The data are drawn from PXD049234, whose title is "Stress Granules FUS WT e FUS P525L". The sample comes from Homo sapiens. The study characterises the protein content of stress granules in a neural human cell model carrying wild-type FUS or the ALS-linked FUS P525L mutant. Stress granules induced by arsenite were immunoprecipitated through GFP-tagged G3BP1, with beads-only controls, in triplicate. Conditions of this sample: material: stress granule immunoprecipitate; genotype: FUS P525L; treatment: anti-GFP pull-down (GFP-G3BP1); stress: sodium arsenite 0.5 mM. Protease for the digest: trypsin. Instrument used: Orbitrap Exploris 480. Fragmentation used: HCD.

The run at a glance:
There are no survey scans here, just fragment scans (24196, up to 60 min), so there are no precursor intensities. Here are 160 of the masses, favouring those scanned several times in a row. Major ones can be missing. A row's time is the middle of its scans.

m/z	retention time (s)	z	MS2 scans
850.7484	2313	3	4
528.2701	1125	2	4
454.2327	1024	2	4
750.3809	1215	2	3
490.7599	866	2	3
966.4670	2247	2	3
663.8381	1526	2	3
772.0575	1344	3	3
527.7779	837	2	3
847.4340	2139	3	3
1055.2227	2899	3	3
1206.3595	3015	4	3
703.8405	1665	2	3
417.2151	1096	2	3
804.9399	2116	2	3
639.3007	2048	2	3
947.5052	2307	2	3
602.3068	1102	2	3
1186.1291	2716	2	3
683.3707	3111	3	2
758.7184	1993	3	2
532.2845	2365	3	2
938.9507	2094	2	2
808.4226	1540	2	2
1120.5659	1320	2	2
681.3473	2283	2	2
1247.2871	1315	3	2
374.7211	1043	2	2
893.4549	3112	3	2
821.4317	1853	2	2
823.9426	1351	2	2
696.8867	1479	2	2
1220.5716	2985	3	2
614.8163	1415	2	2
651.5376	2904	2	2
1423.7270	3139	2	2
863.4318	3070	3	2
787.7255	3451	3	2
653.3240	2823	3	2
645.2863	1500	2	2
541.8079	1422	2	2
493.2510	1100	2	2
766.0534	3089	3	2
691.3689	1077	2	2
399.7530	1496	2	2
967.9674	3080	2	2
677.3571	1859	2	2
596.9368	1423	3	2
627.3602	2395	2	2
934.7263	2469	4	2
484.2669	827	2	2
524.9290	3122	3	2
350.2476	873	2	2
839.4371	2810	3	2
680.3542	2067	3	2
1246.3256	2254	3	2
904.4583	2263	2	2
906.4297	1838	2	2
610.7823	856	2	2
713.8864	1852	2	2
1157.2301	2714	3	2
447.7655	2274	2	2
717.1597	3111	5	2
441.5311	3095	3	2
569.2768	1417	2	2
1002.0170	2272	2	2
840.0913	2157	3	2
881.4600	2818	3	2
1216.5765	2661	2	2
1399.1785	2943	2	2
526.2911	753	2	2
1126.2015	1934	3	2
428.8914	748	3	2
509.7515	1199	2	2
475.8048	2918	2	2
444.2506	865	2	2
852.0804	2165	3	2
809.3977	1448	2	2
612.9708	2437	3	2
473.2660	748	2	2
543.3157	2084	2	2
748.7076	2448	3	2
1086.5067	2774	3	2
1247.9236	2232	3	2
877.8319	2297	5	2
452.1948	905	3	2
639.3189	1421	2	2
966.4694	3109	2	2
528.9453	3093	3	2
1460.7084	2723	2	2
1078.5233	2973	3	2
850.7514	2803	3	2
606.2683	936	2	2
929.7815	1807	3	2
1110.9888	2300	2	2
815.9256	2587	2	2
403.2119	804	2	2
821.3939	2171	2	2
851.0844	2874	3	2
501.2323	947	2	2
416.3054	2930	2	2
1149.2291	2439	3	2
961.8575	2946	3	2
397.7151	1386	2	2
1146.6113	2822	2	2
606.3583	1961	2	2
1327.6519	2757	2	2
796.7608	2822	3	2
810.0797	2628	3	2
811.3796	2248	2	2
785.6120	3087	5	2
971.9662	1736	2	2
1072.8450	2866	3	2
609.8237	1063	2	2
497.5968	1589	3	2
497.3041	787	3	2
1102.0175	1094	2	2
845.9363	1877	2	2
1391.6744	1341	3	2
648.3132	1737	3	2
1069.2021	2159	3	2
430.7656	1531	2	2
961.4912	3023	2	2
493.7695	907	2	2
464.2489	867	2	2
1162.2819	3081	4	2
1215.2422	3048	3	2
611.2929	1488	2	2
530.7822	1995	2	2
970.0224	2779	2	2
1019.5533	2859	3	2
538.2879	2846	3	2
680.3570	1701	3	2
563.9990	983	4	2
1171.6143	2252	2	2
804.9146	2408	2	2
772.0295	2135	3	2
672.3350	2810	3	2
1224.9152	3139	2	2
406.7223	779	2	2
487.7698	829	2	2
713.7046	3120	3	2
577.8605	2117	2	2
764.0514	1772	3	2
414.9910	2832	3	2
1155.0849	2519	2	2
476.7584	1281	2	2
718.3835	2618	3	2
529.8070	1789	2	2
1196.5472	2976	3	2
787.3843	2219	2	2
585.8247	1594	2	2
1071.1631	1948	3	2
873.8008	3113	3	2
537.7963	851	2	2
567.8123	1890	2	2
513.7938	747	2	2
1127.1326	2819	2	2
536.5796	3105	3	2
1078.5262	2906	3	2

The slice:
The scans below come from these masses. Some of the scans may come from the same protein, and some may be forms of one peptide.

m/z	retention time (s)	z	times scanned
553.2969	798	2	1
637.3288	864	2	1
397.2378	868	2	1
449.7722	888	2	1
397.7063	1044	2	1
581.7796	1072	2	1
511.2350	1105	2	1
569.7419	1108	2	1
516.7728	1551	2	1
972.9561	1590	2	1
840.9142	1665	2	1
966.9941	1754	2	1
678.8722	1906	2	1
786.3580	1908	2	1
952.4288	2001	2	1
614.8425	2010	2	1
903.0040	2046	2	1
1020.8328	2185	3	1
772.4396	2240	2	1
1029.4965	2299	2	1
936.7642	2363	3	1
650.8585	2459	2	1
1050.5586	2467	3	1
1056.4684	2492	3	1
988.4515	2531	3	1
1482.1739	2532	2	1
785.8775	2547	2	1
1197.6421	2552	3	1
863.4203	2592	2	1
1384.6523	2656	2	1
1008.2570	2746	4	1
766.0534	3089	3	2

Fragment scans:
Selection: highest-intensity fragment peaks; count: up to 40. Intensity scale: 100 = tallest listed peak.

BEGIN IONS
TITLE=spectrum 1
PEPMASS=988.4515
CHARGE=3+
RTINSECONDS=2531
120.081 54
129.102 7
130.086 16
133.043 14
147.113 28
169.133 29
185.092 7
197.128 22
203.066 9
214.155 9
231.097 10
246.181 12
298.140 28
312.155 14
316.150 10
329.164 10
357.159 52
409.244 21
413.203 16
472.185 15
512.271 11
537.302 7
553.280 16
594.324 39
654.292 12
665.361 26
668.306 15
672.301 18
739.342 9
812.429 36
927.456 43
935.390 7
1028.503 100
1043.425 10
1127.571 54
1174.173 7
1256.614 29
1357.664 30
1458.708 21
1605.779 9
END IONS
Interpreted peaks: 147.113 (y1 +K); 246.181 (y2 +V); 409.244 (y3 +Y); 537.302 (y4 +Q); 594.324 (y5 +G); 665.361 (y6 +A); 812.429 (y7 +F); 927.456 (y8 +D); 1028.503 (y9 +T); 1127.571 (y10 +V); 1256.614 (y11 +E); 1357.664 (y12 +T); 1458.708 (y13 +T); 1605.779 (y14 +F); 203.066 (b2 +DS); 316.150 (b3 +L); 413.203 (b4 +P); 512.271 (b5 +V); 672.301 (b6 +C[Carbamidomethyl]); 129.102 (y1-H2O); 130.086 (y1-NH3); 298.140 (b3-H2O); 654.292 (b6-H2O); 169.133 (internal-PV-CO); 197.128 (internal-PV); 231.097 (internal-TE); 312.155 (internal-PVD); 357.159 (internal-PVC[Carbamidomethyl]); 472.185 (internal-C[Carbamidomethyl]PVD); 553.280 (internal-PVC[Carbamidomethyl]PV); 668.306 (internal-PVC[Carbamidomethyl]PVD); 120.081 (imm(F)); 133.043 (imm(C(cam)))
Peptide call: DSLPVC[Carbamidomethyl]PVDASGC[Carbamidomethyl]FTTEVTDFAGQYVK
How sure: 99%

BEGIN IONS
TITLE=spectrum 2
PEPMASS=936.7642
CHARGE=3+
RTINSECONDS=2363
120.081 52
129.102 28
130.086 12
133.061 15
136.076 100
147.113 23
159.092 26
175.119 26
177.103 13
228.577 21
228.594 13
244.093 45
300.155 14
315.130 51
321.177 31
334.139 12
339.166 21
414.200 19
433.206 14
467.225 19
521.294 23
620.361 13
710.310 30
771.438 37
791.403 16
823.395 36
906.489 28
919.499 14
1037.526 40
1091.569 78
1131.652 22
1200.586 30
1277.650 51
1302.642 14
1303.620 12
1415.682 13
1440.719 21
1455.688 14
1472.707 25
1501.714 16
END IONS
Interpreted peaks: 175.119 (y1 +R); 467.225 (y3 +YE); 710.310 (y5 +QD); 823.395 (y6 +L); 1037.526 (y8 +TL); 1200.586 (y9 +Y); 1415.682 (y11 +NT); 1472.707 (y12 +G); 244.093 (b2 +DQ); 315.130 (b3 +A); 414.200 (b4 +V); 1455.688 (y12-NH3); 300.155 (internal-AVE); 136.076 (imm(Y))
Peptide call: DQAVEAQAC[Carbamidomethyl]YSLGNTYTLLQDYER
How sure: 90%

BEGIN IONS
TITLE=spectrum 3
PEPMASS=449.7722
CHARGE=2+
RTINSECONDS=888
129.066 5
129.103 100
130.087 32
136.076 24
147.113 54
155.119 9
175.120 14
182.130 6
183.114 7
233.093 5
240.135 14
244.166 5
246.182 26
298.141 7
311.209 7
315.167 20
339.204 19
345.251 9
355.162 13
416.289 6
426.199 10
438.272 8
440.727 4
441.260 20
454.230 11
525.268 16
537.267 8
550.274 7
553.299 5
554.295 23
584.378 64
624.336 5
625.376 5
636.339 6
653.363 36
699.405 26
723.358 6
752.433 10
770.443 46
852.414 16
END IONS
Interpreted peaks: 147.113 (y1 +K); 246.182 (y2 +V); 345.251 (y3 +V); 416.289 (y4 +A); 244.166 (y5 2+ +A); 584.378 (y6 +P); 699.405 (y7 +D); 770.443 (y8 +A); 315.167 (b3 +KAD); 554.295 (b6 +PAA); 653.363 (b7 +V); 752.433 (b8 +V); 129.103 (y1-H2O); 130.087 (y1-NH3); 182.130 (b2-H2O); 183.114 (b2-NH3); 298.141 (b3-NH3); 537.267 (b6-NH3); 636.339 (b7-NH3); 441.260 (prec-NH3 2+); 240.135 (internal-PAA); 339.204 (internal-PAAV); 355.162 (internal-ADPA); 438.272 (internal-PAAVV)
Peptide call: KADPAAVVK
How sure: 99%

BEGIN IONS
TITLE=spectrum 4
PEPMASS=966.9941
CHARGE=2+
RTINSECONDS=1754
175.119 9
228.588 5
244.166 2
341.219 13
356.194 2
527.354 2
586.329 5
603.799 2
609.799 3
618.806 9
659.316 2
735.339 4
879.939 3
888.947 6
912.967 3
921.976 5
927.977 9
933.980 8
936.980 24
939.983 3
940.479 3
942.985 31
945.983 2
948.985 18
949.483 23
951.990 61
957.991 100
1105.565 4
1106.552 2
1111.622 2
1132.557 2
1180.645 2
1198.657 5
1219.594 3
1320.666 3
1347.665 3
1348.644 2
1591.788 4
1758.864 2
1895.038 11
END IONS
Interpreted peaks: no assignments
Peptide call: unknown

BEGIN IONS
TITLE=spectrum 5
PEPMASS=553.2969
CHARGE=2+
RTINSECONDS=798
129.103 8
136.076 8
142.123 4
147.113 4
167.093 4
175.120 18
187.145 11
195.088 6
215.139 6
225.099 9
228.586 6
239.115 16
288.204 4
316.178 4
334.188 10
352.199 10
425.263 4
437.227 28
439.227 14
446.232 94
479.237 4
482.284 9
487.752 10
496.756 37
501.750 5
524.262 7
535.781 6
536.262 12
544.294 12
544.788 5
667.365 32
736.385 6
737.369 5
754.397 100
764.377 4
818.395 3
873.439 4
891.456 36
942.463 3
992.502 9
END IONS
Interpreted peaks: 175.120 (y1 +R); 288.204 (y2 +L); 425.263 (y3 +H); 482.284 (y4 +G); 667.365 (y6 +NA); 334.188 (y6 2+); 754.397 (y7 +S); 891.456 (y8 +H); 446.232 (y8 2+); 992.502 (y9 +T); 496.756 (y9 2+); 215.139 (b2 +IT); 352.199 (b3 +H); 439.227 (b4 +S); 818.395 (b8); 736.385 (y7-H2O); 737.369 (y7-NH3); 873.439 (y8-H2O); 437.227 (y8-H2O 2+); 487.752 (y9-H2O 2+); 187.145 (a2); 544.294 (prec-H2O 2+); 544.788 (prec-NH3 2+); 167.093 (internal-GH-CO); 195.088 (internal-GH); 225.099 (internal-HS); 239.115 (internal-TH)
Peptide call: ITHSNAGHLR
How sure: 99%

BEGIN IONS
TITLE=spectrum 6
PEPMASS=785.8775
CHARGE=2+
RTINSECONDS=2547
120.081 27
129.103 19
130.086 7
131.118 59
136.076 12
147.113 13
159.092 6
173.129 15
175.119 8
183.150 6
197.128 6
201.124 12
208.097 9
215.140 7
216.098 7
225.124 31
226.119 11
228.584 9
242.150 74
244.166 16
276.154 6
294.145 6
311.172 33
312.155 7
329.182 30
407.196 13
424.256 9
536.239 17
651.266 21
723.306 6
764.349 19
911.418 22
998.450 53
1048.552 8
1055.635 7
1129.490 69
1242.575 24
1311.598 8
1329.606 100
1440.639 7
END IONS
Interpreted peaks: 147.113 (y1 +K); 276.154 (y2 +E); 407.196 (y3 +M); 536.239 (y4 +E); 651.266 (y5 +D); 764.349 (y6 +L); 911.418 (y7 +F); 998.450 (y8 +S); 1129.490 (y9 +M); 1242.575 (y10 +I); 1329.606 (y11 +S); 242.150 (b2 +LQ); 329.182 (b3 +S); 129.103 (y1-H2O); 130.086 (y1-NH3); 1311.598 (y11-H2O); 1440.639 (y12-NH3); 225.124 (b2-NH3); 311.172 (b3-H2O); 312.155 (b3-NH3); 424.256 (b4-H2O); 173.129 (internal-SI-CO); 201.124 (internal-SI); 216.098 (internal-QS); 120.081 (imm(F))
Peptide call: LQSIMSFLDEMEK
How sure: 99%

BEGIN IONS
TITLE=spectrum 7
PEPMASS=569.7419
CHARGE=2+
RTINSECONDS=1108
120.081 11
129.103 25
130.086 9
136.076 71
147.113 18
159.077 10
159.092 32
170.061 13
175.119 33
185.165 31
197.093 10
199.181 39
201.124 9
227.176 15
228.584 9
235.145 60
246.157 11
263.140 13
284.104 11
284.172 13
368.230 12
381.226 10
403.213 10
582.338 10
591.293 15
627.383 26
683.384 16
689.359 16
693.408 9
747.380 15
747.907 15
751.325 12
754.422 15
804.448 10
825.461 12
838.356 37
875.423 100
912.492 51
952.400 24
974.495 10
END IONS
Interpreted peaks: 175.119 (y1 +R); 403.213 (y3 +PM); 591.293 (y5 +ST); 751.325 (y6 +C[Carbamidomethyl]); 838.356 (y7 +S); 952.400 (y8 +N); 284.104 (b2-NH3); 159.092 (imm(W))
Peptide call: WNSC[Carbamidomethyl]STPMR
How sure: 99%

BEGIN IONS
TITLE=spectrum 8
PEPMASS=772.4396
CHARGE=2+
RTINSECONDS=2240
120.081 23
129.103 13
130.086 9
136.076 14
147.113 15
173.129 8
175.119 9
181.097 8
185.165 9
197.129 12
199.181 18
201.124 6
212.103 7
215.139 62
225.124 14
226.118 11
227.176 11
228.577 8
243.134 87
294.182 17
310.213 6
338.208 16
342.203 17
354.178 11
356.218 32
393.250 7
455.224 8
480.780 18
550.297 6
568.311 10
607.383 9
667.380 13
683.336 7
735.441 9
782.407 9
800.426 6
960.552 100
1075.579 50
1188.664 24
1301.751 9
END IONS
Interpreted peaks: 147.113 (y1 +K); 294.182 (y2 +F); 393.250 (y3 +V); 607.383 (y5 +TL); 735.441 (y6 +Q); 960.552 (y8 +PQ); 480.780 (y8 2+); 1075.579 (y9 +D); 1188.664 (y10 +L); 1301.751 (y11 +L); 243.134 (b2 +EL); 356.218 (b3 +L); 129.103 (y1-H2O); 130.086 (y1-NH3); 225.124 (b2-H2O); 338.208 (b3-H2O); 215.139 (a2); 199.181 (internal-LL-CO); 226.118 (internal-PQ); 227.176 (internal-LL); 342.203 (internal-LLD); 354.178 (internal-PQQ); 455.224 (internal-PQQT); 568.311 (internal-PQQTL); 667.380 (internal-PQQTLV); 120.081 (imm(F))
Peptide call: ELLLDPQQTLVFK
How sure: 99%

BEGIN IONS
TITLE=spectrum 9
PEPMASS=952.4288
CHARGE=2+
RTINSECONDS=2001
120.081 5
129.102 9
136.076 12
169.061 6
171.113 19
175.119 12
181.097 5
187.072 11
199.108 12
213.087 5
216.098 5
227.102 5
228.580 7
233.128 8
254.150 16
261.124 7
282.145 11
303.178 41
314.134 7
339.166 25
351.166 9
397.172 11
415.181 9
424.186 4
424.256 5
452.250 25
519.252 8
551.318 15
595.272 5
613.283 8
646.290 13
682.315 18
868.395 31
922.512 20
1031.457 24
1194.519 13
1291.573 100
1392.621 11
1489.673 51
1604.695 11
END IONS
Interpreted peaks: 175.119 (y1 +R); 303.178 (y2 +Q); 519.252 (y4 +TD); 682.315 (y5 +Y); 868.395 (y6 +W); 1031.457 (y7 +Y); 1194.519 (y8 +Y); 1291.573 (y9 +P); 646.290 (y9 2+); 1392.621 (y10 +T); 1489.673 (y11 +P); 1604.695 (y12 +D); 187.072 (b2 +EG); 415.181 (b4 +ID); 613.283 (b6 +PT); 169.061 (b2-H2O); 282.145 (b3-H2O); 397.172 (b4-H2O); 595.272 (b6-H2O); 171.113 (internal-GI); 181.097 (internal-PT-H2O); 199.108 (internal-PT); 213.087 (internal-DP); 233.128 (internal-PY-CO); 261.124 (internal-PY); 314.134 (internal-DPT); 424.186 (internal-PYY); 136.076 (imm(Y))
Peptide call: EGIDPTPYYWYTDQR
How sure: 99%

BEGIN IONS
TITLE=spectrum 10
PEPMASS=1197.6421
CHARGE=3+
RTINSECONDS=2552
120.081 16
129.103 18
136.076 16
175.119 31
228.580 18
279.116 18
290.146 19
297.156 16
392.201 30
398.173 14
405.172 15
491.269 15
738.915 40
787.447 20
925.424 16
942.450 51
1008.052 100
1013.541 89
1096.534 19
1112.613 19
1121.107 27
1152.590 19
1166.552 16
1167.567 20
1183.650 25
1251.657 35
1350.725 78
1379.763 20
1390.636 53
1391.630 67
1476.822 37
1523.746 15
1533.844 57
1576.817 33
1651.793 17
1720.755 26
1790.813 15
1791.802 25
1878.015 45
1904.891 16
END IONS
Interpreted peaks: 175.119 (y1 +R); 787.447 (y7); 1013.541 (y9 +PE); 1112.613 (y10 +V); 1183.650 (y11 +A); 1379.763 (y13 +PV); 1476.822 (y14 +P); 738.915 (y14 2+); 1533.844 (y15 +G); 1008.052 (y20 2+); 1121.107 (y22 2+ +PE); 942.450 (b9); 1152.590 (b11 +PI); 1251.657 (b12 +V); 1350.725 (b13 +V); 1576.817 (b15 +PE); 279.116 (internal-FM); 120.081 (imm(F))
Peptide call: HASVPATFMPIVVPEPPTSVGPPVAVPEPIGFPTR
How sure: 90%

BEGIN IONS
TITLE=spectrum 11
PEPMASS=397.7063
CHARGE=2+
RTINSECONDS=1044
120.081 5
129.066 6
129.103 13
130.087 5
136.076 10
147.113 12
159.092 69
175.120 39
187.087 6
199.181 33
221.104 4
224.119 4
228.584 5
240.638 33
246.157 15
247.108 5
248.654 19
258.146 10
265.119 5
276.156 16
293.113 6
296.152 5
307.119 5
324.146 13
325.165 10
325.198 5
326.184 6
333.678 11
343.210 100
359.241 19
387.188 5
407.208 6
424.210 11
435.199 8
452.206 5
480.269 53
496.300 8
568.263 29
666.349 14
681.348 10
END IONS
Interpreted peaks: 175.120 (y1 +R); 246.157 (y2 +A); 343.210 (y3 +P); 480.269 (y4 +H); 240.638 (y4 2+); 666.349 (y5 +W); 333.678 (y5 2+); 129.066 (b2 +GA); 452.206 (b4 +WH); 325.198 (y3-H2O); 326.184 (y3-NH3); 325.165 (y5-NH3 2+); 424.210 (a4); 296.152 (internal-WH-CO); 324.146 (internal-WH); 159.092 (imm(W))
Peptide call: GAWHPAR
How sure: 98%

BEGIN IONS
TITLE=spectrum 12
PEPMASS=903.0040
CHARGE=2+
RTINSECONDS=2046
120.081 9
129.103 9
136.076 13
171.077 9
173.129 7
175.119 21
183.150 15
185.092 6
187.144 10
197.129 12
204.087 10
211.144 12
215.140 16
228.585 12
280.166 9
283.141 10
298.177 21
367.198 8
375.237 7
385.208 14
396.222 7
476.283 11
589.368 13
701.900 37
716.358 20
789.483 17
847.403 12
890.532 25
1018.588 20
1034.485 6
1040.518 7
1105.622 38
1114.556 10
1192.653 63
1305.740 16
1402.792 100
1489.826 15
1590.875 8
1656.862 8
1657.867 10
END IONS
Interpreted peaks: 175.119 (y1 +R); 375.237 (y3 +SL); 476.283 (y4 +T); 589.368 (y5 +L); 789.483 (y7 +SI); 890.532 (y8 +T); 1018.588 (y9 +Q); 1105.622 (y10 +S); 1192.653 (y11 +S); 1305.740 (y12 +L); 1402.792 (y13 +P); 701.900 (y13 2+); 1489.826 (y14 +S); 1590.875 (y15 +T); 215.140 (b2 +LT); 197.129 (b2-H2O); 298.177 (b3-H2O); 385.208 (b4-H2O); 187.144 (a2); 183.150 (internal-PL-CO); 185.092 (internal-SP); 211.144 (internal-PL)
Peptide call: LTTSPLSSQTSILTSLR
How sure: 99%

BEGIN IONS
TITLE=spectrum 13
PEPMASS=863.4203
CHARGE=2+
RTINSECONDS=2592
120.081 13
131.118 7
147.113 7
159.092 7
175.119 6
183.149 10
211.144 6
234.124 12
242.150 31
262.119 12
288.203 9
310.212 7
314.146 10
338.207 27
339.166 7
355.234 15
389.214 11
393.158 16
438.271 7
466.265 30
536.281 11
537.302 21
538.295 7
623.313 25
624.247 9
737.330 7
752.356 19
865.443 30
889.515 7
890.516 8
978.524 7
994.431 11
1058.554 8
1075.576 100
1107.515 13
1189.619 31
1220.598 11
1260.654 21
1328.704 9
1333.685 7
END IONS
Interpreted peaks: 147.113 (y1 +K); 624.247 (y5); 737.330 (y6 +L); 994.431 (y8 +EQ); 1107.515 (y9 +I); 1220.598 (y10 +L); 1333.685 (y11 +L); 262.119 (b2 +NF); 393.158 (b3 +M); 234.124 (a2); 120.081 (imm(F))
Peptide call: NFMLLIEQLGMEC[Carbamidomethyl]K
How sure: 99%

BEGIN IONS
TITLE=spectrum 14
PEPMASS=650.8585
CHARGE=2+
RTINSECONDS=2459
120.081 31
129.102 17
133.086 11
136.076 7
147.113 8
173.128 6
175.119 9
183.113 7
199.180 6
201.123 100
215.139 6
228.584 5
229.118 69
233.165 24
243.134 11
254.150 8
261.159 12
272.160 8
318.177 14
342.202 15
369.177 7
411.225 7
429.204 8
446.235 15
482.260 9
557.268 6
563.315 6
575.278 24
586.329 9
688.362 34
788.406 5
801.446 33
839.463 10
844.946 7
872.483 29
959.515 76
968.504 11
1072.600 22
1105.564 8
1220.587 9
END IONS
Interpreted peaks: 147.113 (y1 +K); 261.159 (y2 +N); 318.177 (y3 +G); 446.235 (y4 +Q); 575.278 (y5 +E); 688.362 (y6 +L); 801.446 (y7 +L); 872.483 (y8 +A); 959.515 (y9 +S); 1072.600 (y10 +L); 229.118 (b2 +DL); 342.202 (b3 +L); 129.102 (y1-H2O); 557.268 (y5-H2O); 411.225 (b4-H2O); 482.260 (b5-H2O); 201.123 (a2); 215.139 (internal-LE-CO); 243.134 (internal-LE); 254.150 (internal-LSA-H2O); 272.160 (internal-LSA)
Peptide call: DLLSALLEQGNK
How sure: 99%
Further peaks fit a co-eluting peptide: LFLELLDHEYLTSTVR (3+), giving 175.119 (y1); 563.315 (y5); 839.463 (y7); 968.504 (y8); 1105.564 (y9); 1220.587 (y10)

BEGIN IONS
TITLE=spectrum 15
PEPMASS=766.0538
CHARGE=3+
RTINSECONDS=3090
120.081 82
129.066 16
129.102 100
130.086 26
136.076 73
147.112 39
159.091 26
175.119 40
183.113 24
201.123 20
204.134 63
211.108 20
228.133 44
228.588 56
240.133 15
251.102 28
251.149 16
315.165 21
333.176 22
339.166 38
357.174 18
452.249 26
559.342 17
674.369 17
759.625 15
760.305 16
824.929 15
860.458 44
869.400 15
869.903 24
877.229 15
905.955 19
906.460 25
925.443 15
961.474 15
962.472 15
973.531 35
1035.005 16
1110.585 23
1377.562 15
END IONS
Interpreted peaks: no assignments
Peptide call: no confident match

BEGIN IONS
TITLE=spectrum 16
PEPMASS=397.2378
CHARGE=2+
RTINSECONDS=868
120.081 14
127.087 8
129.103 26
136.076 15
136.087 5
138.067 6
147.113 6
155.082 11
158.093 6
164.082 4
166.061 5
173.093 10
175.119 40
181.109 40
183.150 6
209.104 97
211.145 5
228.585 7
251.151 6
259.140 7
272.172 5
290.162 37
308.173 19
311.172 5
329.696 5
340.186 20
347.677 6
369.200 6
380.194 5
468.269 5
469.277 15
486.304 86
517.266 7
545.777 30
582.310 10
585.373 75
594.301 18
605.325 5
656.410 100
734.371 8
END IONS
Interpreted peaks: 175.119 (y1 +R); 486.304 (y4 +PIT); 585.373 (y5 +V); 656.410 (y6 +A); 209.104 (b2 +HA); 308.173 (b3 +V); 158.093 (y1-NH3); 259.140 (y2-NH3); 469.277 (y4-NH3); 290.162 (b3-H2O); 181.109 (a2); 183.150 (internal-PI-CO); 211.145 (internal-PI)
Peptide call: HAVPITR
How sure: 99%

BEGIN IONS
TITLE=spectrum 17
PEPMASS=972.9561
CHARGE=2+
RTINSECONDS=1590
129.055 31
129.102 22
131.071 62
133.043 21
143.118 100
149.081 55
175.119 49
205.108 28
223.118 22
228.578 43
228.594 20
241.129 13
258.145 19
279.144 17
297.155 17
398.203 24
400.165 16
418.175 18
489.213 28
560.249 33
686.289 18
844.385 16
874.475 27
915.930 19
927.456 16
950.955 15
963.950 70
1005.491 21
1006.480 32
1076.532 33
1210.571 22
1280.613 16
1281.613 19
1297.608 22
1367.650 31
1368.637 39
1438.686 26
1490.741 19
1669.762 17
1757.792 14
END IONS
Interpreted peaks: no assignments
Peptide call: no confident match

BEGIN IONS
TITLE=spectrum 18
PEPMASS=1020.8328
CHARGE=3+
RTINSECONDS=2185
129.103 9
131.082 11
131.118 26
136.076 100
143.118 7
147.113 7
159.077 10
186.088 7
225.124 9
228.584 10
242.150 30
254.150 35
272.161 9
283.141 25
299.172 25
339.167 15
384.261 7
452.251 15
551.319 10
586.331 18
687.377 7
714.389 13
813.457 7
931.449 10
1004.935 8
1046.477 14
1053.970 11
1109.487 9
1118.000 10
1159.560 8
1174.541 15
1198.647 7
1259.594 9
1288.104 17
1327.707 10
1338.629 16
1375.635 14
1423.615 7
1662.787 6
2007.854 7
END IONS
Interpreted peaks: 147.113 (y1 +K); 687.377 (y6); 931.449 (y8 +ED); 1046.477 (y9 +D); 1159.560 (y10 +I); 1375.635 (y12 +SE); 1662.787 (y15 +SSL); 2007.854 (y18 +DDD); 1053.970 (y19 2+ +V); 1118.000 (y20 2+ +Q); 1174.541 (y21 2+ +L); 1259.594 (y23 2+ +GL); 1288.104 (y24 2+ +G); 1338.629 (y25 2+ +T); 159.077 (b2 +AS); 272.161 (b3 +L); 129.103 (y1-H2O); 1109.487 (y20-NH3 2+); 254.150 (b3-H2O); 131.082 (a2)
Peptide call: ASLLTGGLLQVDDDSSLSEIDEDEGRPTK
How sure: 99%

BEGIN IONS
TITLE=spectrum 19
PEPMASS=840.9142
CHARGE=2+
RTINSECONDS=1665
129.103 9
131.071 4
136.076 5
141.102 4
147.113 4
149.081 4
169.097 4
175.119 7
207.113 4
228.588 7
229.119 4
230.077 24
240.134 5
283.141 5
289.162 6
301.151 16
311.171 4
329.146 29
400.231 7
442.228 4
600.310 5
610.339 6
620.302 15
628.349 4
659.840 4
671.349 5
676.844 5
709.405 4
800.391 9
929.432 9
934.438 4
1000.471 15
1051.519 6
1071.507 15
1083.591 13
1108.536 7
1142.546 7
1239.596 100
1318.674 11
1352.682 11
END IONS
Interpreted peaks: 175.119 (y1 +R); 400.231 (y4 +GPA); 600.310 (y6 +AE); 671.349 (y7 +A); 800.391 (y8 +E); 929.432 (y9 +E); 1000.471 (y10 +A); 1071.507 (y11 +A); 1142.546 (y12 +A); 1239.596 (y13 +P); 620.302 (y13 2+); 1352.682 (y14 +L); 676.844 (y14 2+); 230.077 (b3 +DGG); 329.146 (b4 +V); 442.228 (b5 +L); 301.151 (a4); 141.102 (internal-PA-CO); 169.097 (internal-PA); 240.134 (internal-PAA); 311.171 (internal-PAAA)
Peptide call: DGGVLPAAAEEAAEGPAR
How sure: 99%

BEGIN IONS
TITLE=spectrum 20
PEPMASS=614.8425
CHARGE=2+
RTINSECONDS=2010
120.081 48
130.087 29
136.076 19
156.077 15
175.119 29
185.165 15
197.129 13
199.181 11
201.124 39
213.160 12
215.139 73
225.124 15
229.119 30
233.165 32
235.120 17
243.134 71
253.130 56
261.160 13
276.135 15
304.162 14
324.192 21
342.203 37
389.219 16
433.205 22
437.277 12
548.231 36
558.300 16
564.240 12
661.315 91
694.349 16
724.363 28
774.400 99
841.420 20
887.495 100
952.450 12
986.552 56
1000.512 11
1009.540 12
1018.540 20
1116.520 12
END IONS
Interpreted peaks: 175.119 (y1 +R); 304.162 (y2 +E); 433.205 (y3 +E); 548.231 (y4 +D); 661.315 (y5 +L); 774.400 (y6 +L); 986.552 (y8 +VL); 243.134 (b2 +EL); 342.203 (b3 +V); 225.124 (b2-H2O); 324.192 (b3-H2O); 437.277 (b4-H2O); 215.139 (a2); 185.165 (internal-LV-CO); 201.124 (internal-LD-CO); 213.160 (internal-LV); 229.119 (internal-LD)
Peptide call: ELVLLLDEER
How sure: 99%

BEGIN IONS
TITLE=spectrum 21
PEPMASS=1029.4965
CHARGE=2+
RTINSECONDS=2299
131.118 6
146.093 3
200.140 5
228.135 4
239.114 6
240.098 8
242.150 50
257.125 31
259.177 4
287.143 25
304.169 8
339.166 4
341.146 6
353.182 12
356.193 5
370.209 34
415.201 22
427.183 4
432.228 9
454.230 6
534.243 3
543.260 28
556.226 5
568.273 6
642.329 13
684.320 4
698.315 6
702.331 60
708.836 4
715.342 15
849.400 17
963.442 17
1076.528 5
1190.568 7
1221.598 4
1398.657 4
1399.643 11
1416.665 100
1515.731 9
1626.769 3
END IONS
Interpreted peaks: 534.243 (y4); 702.331 (y6 +PA); 849.400 (y7 +F); 963.442 (y8 +N); 1076.528 (y9 +I); 1190.568 (y10 +N); 1416.665 (y12 +PE); 708.836 (y12 2+); 1515.731 (y13 +V); 287.143 (b2 +[Acetyl]-ML); 415.201 (b3 +Q); 543.260 (b4 +Q); 642.329 (b5 +V); 684.320 (y6-H2O); 1398.657 (y12-H2O); 1399.643 (y12-NH3); 1626.769 (y14-NH3); 200.140 (internal-QV-CO); 228.135 (internal-QV); 242.150 (internal-LQ); 257.125 (internal-QQ); 341.146 (internal-PEN); 356.193 (internal-QQV); 370.209 (internal-LQQ); 427.183 (internal-PAEE); 454.230 (internal-QVPE); 556.226 (internal-PAEEE); 568.273 (internal-PENIN); 715.342 (internal-PENINF)
Peptide call: [Acetyl]-MLQQVPENINFPAEEEK
How sure: 99%

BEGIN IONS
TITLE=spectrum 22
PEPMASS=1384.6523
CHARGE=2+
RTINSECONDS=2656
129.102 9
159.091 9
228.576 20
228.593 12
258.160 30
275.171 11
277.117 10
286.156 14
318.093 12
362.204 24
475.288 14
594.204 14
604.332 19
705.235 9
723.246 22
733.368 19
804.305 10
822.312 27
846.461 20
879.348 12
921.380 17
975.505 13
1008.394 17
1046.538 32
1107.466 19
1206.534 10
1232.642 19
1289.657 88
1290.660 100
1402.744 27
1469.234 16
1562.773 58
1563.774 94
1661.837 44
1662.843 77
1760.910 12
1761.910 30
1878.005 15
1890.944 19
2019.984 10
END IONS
Interpreted peaks: 275.171 (y3 +GAK); 362.204 (y4 +S); 475.288 (y5 +L); 604.332 (y6 +E); 733.368 (y7 +E); 846.461 (y8 +L); 975.505 (y9 +E); 1046.538 (y10 +A); 1232.642 (y12 +SV); 1289.657 (y13 +G); 1402.744 (y14 +I); 1562.773 (y15 +C[Carbamidomethyl]); 1661.837 (y16 +V); 1760.910 (y17 +V); 286.156 (b2 +WV); 879.348 (b7); 1008.394 (b8 +E); 1107.466 (b9 +V); 1206.534 (b10 +V); 129.102 (y1-H2O); 258.160 (a2); 277.117 (internal-FE); 318.093 (internal-SDD); 159.091 (imm(W)); 1290.660 (y13 isotope); 1563.774 (y15 isotope); 1662.843 (y16 isotope)
Peptide call: WVSDDFEEVVC[Carbamidomethyl]IGSVAELEELSGAK
How sure: 99%

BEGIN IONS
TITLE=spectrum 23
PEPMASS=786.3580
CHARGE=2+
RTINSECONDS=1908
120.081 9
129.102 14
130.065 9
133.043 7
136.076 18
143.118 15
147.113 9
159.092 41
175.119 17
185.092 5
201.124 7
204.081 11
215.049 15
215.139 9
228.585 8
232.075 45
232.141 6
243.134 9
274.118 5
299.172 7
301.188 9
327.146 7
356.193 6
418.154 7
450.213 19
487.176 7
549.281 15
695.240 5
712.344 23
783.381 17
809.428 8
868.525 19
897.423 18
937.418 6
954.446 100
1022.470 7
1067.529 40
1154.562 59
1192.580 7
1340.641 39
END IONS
Interpreted peaks: 175.119 (y1 +R); 232.141 (y2 +G); 450.213 (y4 +SM); 549.281 (y5 +V); 712.344 (y6 +Y); 783.381 (y7 +A); 897.423 (y8 +N); 954.446 (y9 +G); 1067.529 (y10 +L); 1154.562 (y11 +S); 1340.641 (y12 +W); 232.075 (b2 +AC[Carbamidomethyl]); 418.154 (b3 +W); 937.418 (y9-NH3); 487.176 (b4-H2O); 204.081 (a2); 201.124 (internal-SL); 274.118 (internal-WS); 356.193 (internal-LGNA); 133.043 (imm(C(cam))); 136.076 (imm(Y)); 159.092 (imm(W))
Peptide call: AC[Carbamidomethyl]WSLGNAYVSMGR
How sure: 99%

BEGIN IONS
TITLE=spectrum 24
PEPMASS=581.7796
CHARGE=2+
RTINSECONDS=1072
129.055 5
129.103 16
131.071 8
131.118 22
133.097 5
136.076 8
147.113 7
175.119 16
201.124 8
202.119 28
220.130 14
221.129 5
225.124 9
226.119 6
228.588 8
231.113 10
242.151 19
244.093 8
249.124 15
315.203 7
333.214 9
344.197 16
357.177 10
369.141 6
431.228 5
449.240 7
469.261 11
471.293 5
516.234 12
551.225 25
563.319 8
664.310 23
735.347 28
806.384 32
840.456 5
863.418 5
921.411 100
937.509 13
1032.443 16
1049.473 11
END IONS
Interpreted peaks: 175.119 (y1 +R); 551.225 (y4 +SC[Carbamidomethyl]E); 664.310 (y5 +L); 735.347 (y6 +A); 806.384 (y7 +A); 921.411 (y8 +D); 1049.473 (y9 +Q); 242.151 (b2 +IQ); 357.177 (b3 +D); 1032.443 (y9-NH3); 516.234 (y9-H2O 2+); 225.124 (b2-NH3); 201.124 (internal-LS); 244.093 (internal-QD)
Peptide call: IQDAALSC[Carbamidomethyl]ER
How sure: 99%

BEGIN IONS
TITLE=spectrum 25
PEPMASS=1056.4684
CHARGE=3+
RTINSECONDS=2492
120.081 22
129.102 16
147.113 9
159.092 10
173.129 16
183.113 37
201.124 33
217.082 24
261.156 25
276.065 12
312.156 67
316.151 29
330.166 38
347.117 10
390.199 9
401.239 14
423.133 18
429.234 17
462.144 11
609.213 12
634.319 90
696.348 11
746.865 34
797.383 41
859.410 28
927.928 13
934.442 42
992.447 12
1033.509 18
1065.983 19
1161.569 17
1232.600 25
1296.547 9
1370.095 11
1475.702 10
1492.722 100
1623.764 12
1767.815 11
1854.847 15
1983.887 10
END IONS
Interpreted peaks: 147.113 (y1 +K); 261.156 (y2 +N); 390.199 (y3 +E); 634.319 (y5 +PF); 797.383 (y6 +Y); 934.442 (y7 +H); 1033.509 (y8 +V); 1161.569 (y9 +Q); 1232.600 (y10 +A); 1492.722 (y12 +PY); 746.865 (y12 2+); 1623.764 (y13 +M); 1767.815 (y15 +GS); 1854.847 (y16 +S); 927.928 (y16 2+); 1983.887 (y17 +E); 992.447 (y17 2+); 1065.983 (y18 2+ +F); 1296.547 (y21 2+ +DC[Carbamidomethyl]W); 1370.095 (y22 2+ +F); 201.124 (b2 +IS); 330.166 (b3 +E); 429.234 (b4 +V); 129.102 (y1-H2O); 1475.702 (y12-NH3); 183.113 (b2-H2O); 312.156 (b3-H2O); 173.129 (a2); 401.239 (a4); 217.082 (internal-SE); 276.065 (internal-DC[Carbamidomethyl]); 316.151 (internal-SEV); 347.117 (internal-C[Carbamidomethyl]W); 423.133 (internal-FDC[Carbamidomethyl]); 462.144 (internal-DC[Carbamidomethyl]W); 609.213 (internal-FDC[Carbamidomethyl]W); 696.348 (internal-PYAQVH); 120.081 (imm(F)); 159.092 (imm(W))
Peptide call: ISEVFDC[Carbamidomethyl]WFESGSMPYAQVHYPFENK
How sure: 99%

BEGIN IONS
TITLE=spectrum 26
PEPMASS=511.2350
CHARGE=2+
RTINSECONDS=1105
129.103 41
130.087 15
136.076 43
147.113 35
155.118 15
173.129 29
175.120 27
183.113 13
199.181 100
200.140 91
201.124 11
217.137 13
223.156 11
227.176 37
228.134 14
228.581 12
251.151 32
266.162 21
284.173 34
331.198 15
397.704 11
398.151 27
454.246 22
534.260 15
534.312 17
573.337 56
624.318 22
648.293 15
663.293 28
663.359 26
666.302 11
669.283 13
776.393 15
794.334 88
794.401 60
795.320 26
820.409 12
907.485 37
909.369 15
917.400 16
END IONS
Interpreted peaks: 175.120 (y1 +R); 534.260 (y4 +ETE); 663.293 (y5 +E); 794.334 (y6 +M); 228.134 (b2 +NI); 200.140 (a2)
Peptide call: NIMEETER
How sure: 98%
Further peaks fit a co-eluting peptide: ILMEHIHK (2+), giving 147.113 (y1); 227.176 (b2); 284.173 (y2); 534.312 (y4); 624.318 (b5); 663.359 (y5); 794.401 (y6); 907.485 (y7)

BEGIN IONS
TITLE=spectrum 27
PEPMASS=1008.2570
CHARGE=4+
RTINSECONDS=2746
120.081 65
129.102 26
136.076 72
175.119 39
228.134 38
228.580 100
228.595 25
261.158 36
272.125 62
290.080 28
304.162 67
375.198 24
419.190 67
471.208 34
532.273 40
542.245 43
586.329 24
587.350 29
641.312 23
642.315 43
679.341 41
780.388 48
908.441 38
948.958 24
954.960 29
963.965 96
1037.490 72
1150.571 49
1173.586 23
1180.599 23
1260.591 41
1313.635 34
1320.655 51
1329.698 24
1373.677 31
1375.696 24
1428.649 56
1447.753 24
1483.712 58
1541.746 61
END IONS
Interpreted peaks: 175.119 (y1 +R); 304.162 (y2 +E); 419.190 (y3 +D); 532.273 (y4 +L); 679.341 (y5 +F); 780.388 (y6 +T); 908.441 (y7 +Q); 1037.490 (y8 +E); 1150.571 (y9 +L); 1313.635 (y10 +Y); 1428.649 (y11 +D); 1541.746 (y12 +I); 228.134 (b2 +LN); 261.158 (internal-FL); 290.080 (internal-C[Carbamidomethyl]E); 120.081 (imm(F)); 136.076 (imm(Y))
Peptide call: LNSTGEVPVLIHGENIIC[Carbamidomethyl]EATQIIDYLEQTFLDER
How sure: 90%

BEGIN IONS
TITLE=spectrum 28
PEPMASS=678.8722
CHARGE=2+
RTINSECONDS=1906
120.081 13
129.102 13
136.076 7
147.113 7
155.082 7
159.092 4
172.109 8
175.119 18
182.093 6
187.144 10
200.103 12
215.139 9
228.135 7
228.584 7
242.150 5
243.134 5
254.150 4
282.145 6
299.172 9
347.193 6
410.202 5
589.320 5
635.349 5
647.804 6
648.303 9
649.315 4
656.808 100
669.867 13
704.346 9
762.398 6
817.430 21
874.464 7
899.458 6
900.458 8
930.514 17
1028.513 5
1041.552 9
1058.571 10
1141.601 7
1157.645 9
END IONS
Interpreted peaks: 147.113 (y1 +K); 347.193 (y3 +AE); 589.320 (y5 +EL); 704.346 (y6 +D); 817.430 (y7 +L); 930.514 (y8 +I); 1058.571 (y9 +Q); 1157.645 (y10 +V); 200.103 (b2 +QA); 299.172 (b3 +V); 129.102 (y1-H2O); 1041.552 (y9-NH3); 182.093 (b2-H2O); 282.145 (b3-NH3); 410.202 (b4-NH3); 172.109 (a2); 669.867 (prec-H2O 2+)
Peptide call: QAVQILDELAEK
How sure: 99%

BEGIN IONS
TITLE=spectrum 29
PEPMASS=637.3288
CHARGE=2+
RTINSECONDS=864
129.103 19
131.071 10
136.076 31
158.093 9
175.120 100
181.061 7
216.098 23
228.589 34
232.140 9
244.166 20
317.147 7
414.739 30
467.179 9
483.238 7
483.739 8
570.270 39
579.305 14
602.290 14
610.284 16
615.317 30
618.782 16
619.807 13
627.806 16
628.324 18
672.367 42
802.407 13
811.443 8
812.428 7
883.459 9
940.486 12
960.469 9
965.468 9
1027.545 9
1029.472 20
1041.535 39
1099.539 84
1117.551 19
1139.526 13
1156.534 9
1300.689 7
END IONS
Interpreted peaks: 175.120 (y1 +R); 672.367 (y6); 414.739 (y7 2+ +R); 216.098 (b2 +SQ); 317.147 (b3 +T); 602.290 (b5 +ER); 812.428 (b7 +PL); 883.459 (b8 +A); 1099.539 (b10 +TD); 158.093 (y1-NH3); 811.443 (y7-NH3); 940.486 (y8-NH3); 1041.535 (y9-NH3); 628.324 (prec-H2O 2+)
Peptide call: SQTERPLATDR
How sure: 99%

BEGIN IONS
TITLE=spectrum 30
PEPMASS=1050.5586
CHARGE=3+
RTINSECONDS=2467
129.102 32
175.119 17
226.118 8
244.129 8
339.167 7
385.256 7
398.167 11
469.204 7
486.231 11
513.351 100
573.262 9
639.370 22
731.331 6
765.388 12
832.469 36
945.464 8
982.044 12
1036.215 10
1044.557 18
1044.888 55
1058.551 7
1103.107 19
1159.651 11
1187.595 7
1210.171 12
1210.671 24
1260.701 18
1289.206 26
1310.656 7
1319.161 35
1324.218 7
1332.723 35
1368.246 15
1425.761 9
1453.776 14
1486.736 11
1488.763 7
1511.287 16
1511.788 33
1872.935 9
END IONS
Interpreted peaks: 175.119 (y1 +R); 385.256 (y3 +PL); 513.351 (y4 +K); 639.370 (y11 2+); 832.469 (y14 2+ +C[Carbamidomethyl]IL); 982.044 (y17 2+ +ALD); 1103.107 (y19 2+ +LE); 1159.651 (y20 2+ +L); 1210.171 (y21 2+ +T); 1260.701 (y22 2+ +T); 1289.206 (y23 2+ +G); 1332.723 (y24 2+ +S); 1368.246 (y25 2+ +A); 1453.776 (y27 2+ +GN); 1511.287 (y28 2+ +D); 244.129 (b2 +KD); 486.231 (b5 +GNA); 573.262 (b6 +S); 731.331 (b8 +GT); 945.464 (b10 +TL); 1058.551 (b11 +L); 1187.595 (b12 +E); 1486.736 (b15 +ALD); 1872.935 (b18 +C[Carbamidomethyl]IL); 1319.161 (b25 2+); 1324.218 (y24-NH3 2+); 226.118 (b2-H2O); 398.167 (b4-NH3); 469.204 (b5-NH3); 1310.656 (b25-NH3 2+); 1044.557 (prec-H2O 3+); 1044.888 (prec-NH3 3+); 1210.671 (y21 2+ isotope); 1511.788 (y28 2+ isotope)
Peptide call: KDGNASGTTLLEALDC[Carbamidomethyl]ILPPTRPTDKPLR
How sure: 99%

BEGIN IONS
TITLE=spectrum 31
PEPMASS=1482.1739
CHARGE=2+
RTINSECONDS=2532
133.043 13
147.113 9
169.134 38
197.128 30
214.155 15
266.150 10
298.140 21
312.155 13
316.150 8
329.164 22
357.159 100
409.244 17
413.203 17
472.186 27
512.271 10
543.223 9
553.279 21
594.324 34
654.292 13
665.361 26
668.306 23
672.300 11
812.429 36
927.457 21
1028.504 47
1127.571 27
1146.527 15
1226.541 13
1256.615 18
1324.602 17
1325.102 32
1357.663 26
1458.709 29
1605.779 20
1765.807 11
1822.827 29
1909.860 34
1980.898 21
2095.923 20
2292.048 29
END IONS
Same neutral mass as scan 1, at another charge and at about the same time. Recurring here: scan 1's y7, y8, y9, y10, y11, y12, y13 and y14.
Interpreted peaks: 147.113 (y1 +K); 409.244 (y3 +YV); 594.324 (y5 +GQ); 665.361 (y6 +A); 812.429 (y7 +F); 927.457 (y8 +D); 1028.504 (y9 +T); 1127.571 (y10 +V); 1256.615 (y11 +E); 1357.663 (y12 +T); 1458.709 (y13 +T); 1605.779 (y14 +F); 1765.807 (y15 +C[Carbamidomethyl]); 1822.827 (y16 +G); 1909.860 (y17 +S); 1980.898 (y18 +A); 2095.923 (y19 +D); 2292.048 (y21 +PV); 1146.527 (y21 2+); 1226.541 (y22 2+ +C[Carbamidomethyl]); 1324.602 (y24 2+ +PV); 316.150 (b3 +DSL); 413.203 (b4 +P); 512.271 (b5 +V); 672.300 (b6 +C[Carbamidomethyl]); 298.140 (b3-H2O); 654.292 (b6-H2O); 169.134 (internal-PV-CO); 197.128 (internal-PV); 312.155 (internal-PVD); 357.159 (internal-PVC[Carbamidomethyl]); 472.186 (internal-C[Carbamidomethyl]PVD); 553.279 (internal-PVC[Carbamidomethyl]PV); 668.306 (internal-PVC[Carbamidomethyl]PVD); 133.043 (imm(C(cam))); 1325.102 (y24 2+ isotope)
Peptide call: DSLPVC[Carbamidomethyl]PVDASGC[Carbamidomethyl]FTTEVTDFAGQYVK
How sure: 99%

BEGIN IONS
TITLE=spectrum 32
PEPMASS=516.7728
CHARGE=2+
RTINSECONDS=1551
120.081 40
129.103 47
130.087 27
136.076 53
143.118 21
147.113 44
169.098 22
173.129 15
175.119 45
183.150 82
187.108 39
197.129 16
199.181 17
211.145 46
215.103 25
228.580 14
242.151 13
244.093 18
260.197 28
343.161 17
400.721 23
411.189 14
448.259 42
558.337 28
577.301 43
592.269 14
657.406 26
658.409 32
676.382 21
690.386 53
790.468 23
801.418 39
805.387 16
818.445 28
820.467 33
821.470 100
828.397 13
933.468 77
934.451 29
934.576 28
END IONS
Interpreted peaks: 147.113 (y1 +K); 260.197 (y2 +L); 448.259 (y4 +GM); 577.301 (y5 +E); 690.386 (y6 +L); 818.445 (y7 +Q); 933.468 (y8 +D); 215.103 (b2 +VD); 343.161 (b3 +Q); 129.103 (y1-H2O); 130.087 (y1-NH3); 801.418 (y7-NH3); 400.721 (y7-H2O 2+); 187.108 (a2)
Peptide call: VDQLEGMLK
How sure: 99%

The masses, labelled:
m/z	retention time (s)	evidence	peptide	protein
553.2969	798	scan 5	ITHSNAGHLR	GPSM1
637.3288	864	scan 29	SQTERPLATDR	SIPA1L1
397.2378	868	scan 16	HAVPITR	C2CD3
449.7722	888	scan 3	KADPAAVVK	AFAP1
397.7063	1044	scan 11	GAWHPAR	RPL3 (or a close relative)
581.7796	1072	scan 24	IQDAALSC[Carbamidomethyl]ER	ANKRD26
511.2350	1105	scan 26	NIMEETER	RNF214
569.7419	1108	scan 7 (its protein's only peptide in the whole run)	WNSC[Carbamidomethyl]STPMR	KIF23 (rests on one peptide)
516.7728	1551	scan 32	VDQLEGMLK	SIPA1L1
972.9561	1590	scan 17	unassigned	-
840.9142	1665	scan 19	DGGVLPAAAEEAAEGPAR	ARHGEF17
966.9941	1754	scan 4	unassigned	-
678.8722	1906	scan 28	QAVQILDELAEK	SH3GL1
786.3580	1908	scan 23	AC[Carbamidomethyl]WSLGNAYVSMGR	GPSM1
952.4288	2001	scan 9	EGIDPTPYYWYTDQR	NARS1
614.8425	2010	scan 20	ELVLLLDEER	CCDC85C
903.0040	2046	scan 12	LTTSPLSSQTSILTSLR	C2CD3
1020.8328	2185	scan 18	ASLLTGGLLQVDDDSSLSEIDEDEGRPTK	ANKRD26
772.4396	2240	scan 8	ELLLDPQQTLVFK	C2CD3
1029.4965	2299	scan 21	[Acetyl]-MLQQVPENINFPAEEEK	IARS1
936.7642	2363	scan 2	DQAVEAQAC[Carbamidomethyl]YSLGNTYTLLQDYER	GPSM1
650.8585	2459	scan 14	DLLSALLEQGNK	C2CD3
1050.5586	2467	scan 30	KDGNASGTTLLEALDC[Carbamidomethyl]ILPPTRPTDKPLR	EEF1A1 (or a close relative)
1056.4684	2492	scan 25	ISEVFDC[Carbamidomethyl]WFESGSMPYAQVHYPFENK	IARS1
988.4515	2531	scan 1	DSLPVC[Carbamidomethyl]PVDASGC[Carbamidomethyl]FTTEVTDFAGQYVK	IARS1
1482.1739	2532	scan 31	DSLPVC[Carbamidomethyl]PVDASGC[Carbamidomethyl]FTTEVTDFAGQYVK	IARS1
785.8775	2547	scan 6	LQSIMSFLDEMEK	CEP131
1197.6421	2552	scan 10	HASVPATFMPIVVPEPPTSVGPPVAVPEPIGFPTR	ARHGEF17
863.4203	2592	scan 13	NFMLLIEQLGMEC[Carbamidomethyl]K	ANKRD26
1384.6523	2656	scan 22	WVSDDFEEVVC[Carbamidomethyl]IGSVAELEELSGAK	IARS1
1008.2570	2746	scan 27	LNSTGEVPVLIHGENIIC[Carbamidomethyl]EATQIIDYLEQTFLDER	GDAP1
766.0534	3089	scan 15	unassigned	-

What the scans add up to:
- Scans 1, 21, 22, 25 and 31: 4 peptides of Isoleucine--tRNA ligase, cytoplasmic (IARS1, P41252). These scans cover residues 1-17, 345-371, 470-494 and 520-545 of its 1262 residues.
- Scans 2, 5 and 23: 3 peptides of G-protein-signaling modulator 1 (GPSM1, Q86YR5). These scans cover residues 284-307, 331-344 and 578-587 of its 675 residues.
- Scans 8, 12, 14 and 16: 4 peptides of C2 domain-containing protein 3 (C2CD3, Q4AC94). These scans cover residues 315-326, 1701-1713, 1871-1887 and 2040-2046 of its 2353 residues.
- Scans 10 and 19: 2 peptides of Rho guanine nucleotide exchange factor 17 (ARHGEF17, Q96PE2). These scans cover residues 103-120 and 959-993 of its 2063 residues.
- Scans 13, 18 and 24: 3 peptides of Ankyrin repeat domain-containing protein 26 (ANKRD26, Q9UPS8). These scans cover residues 637-665, 707-720 and 728-737 of its 1710 residues.
- Scans 29 and 32: 2 peptides of Signal-induced proliferation-associated 1-like protein 1 (SIPA1L1, O43166). These scans cover residues 7-17 and 1741-1749 of its 1804 residues.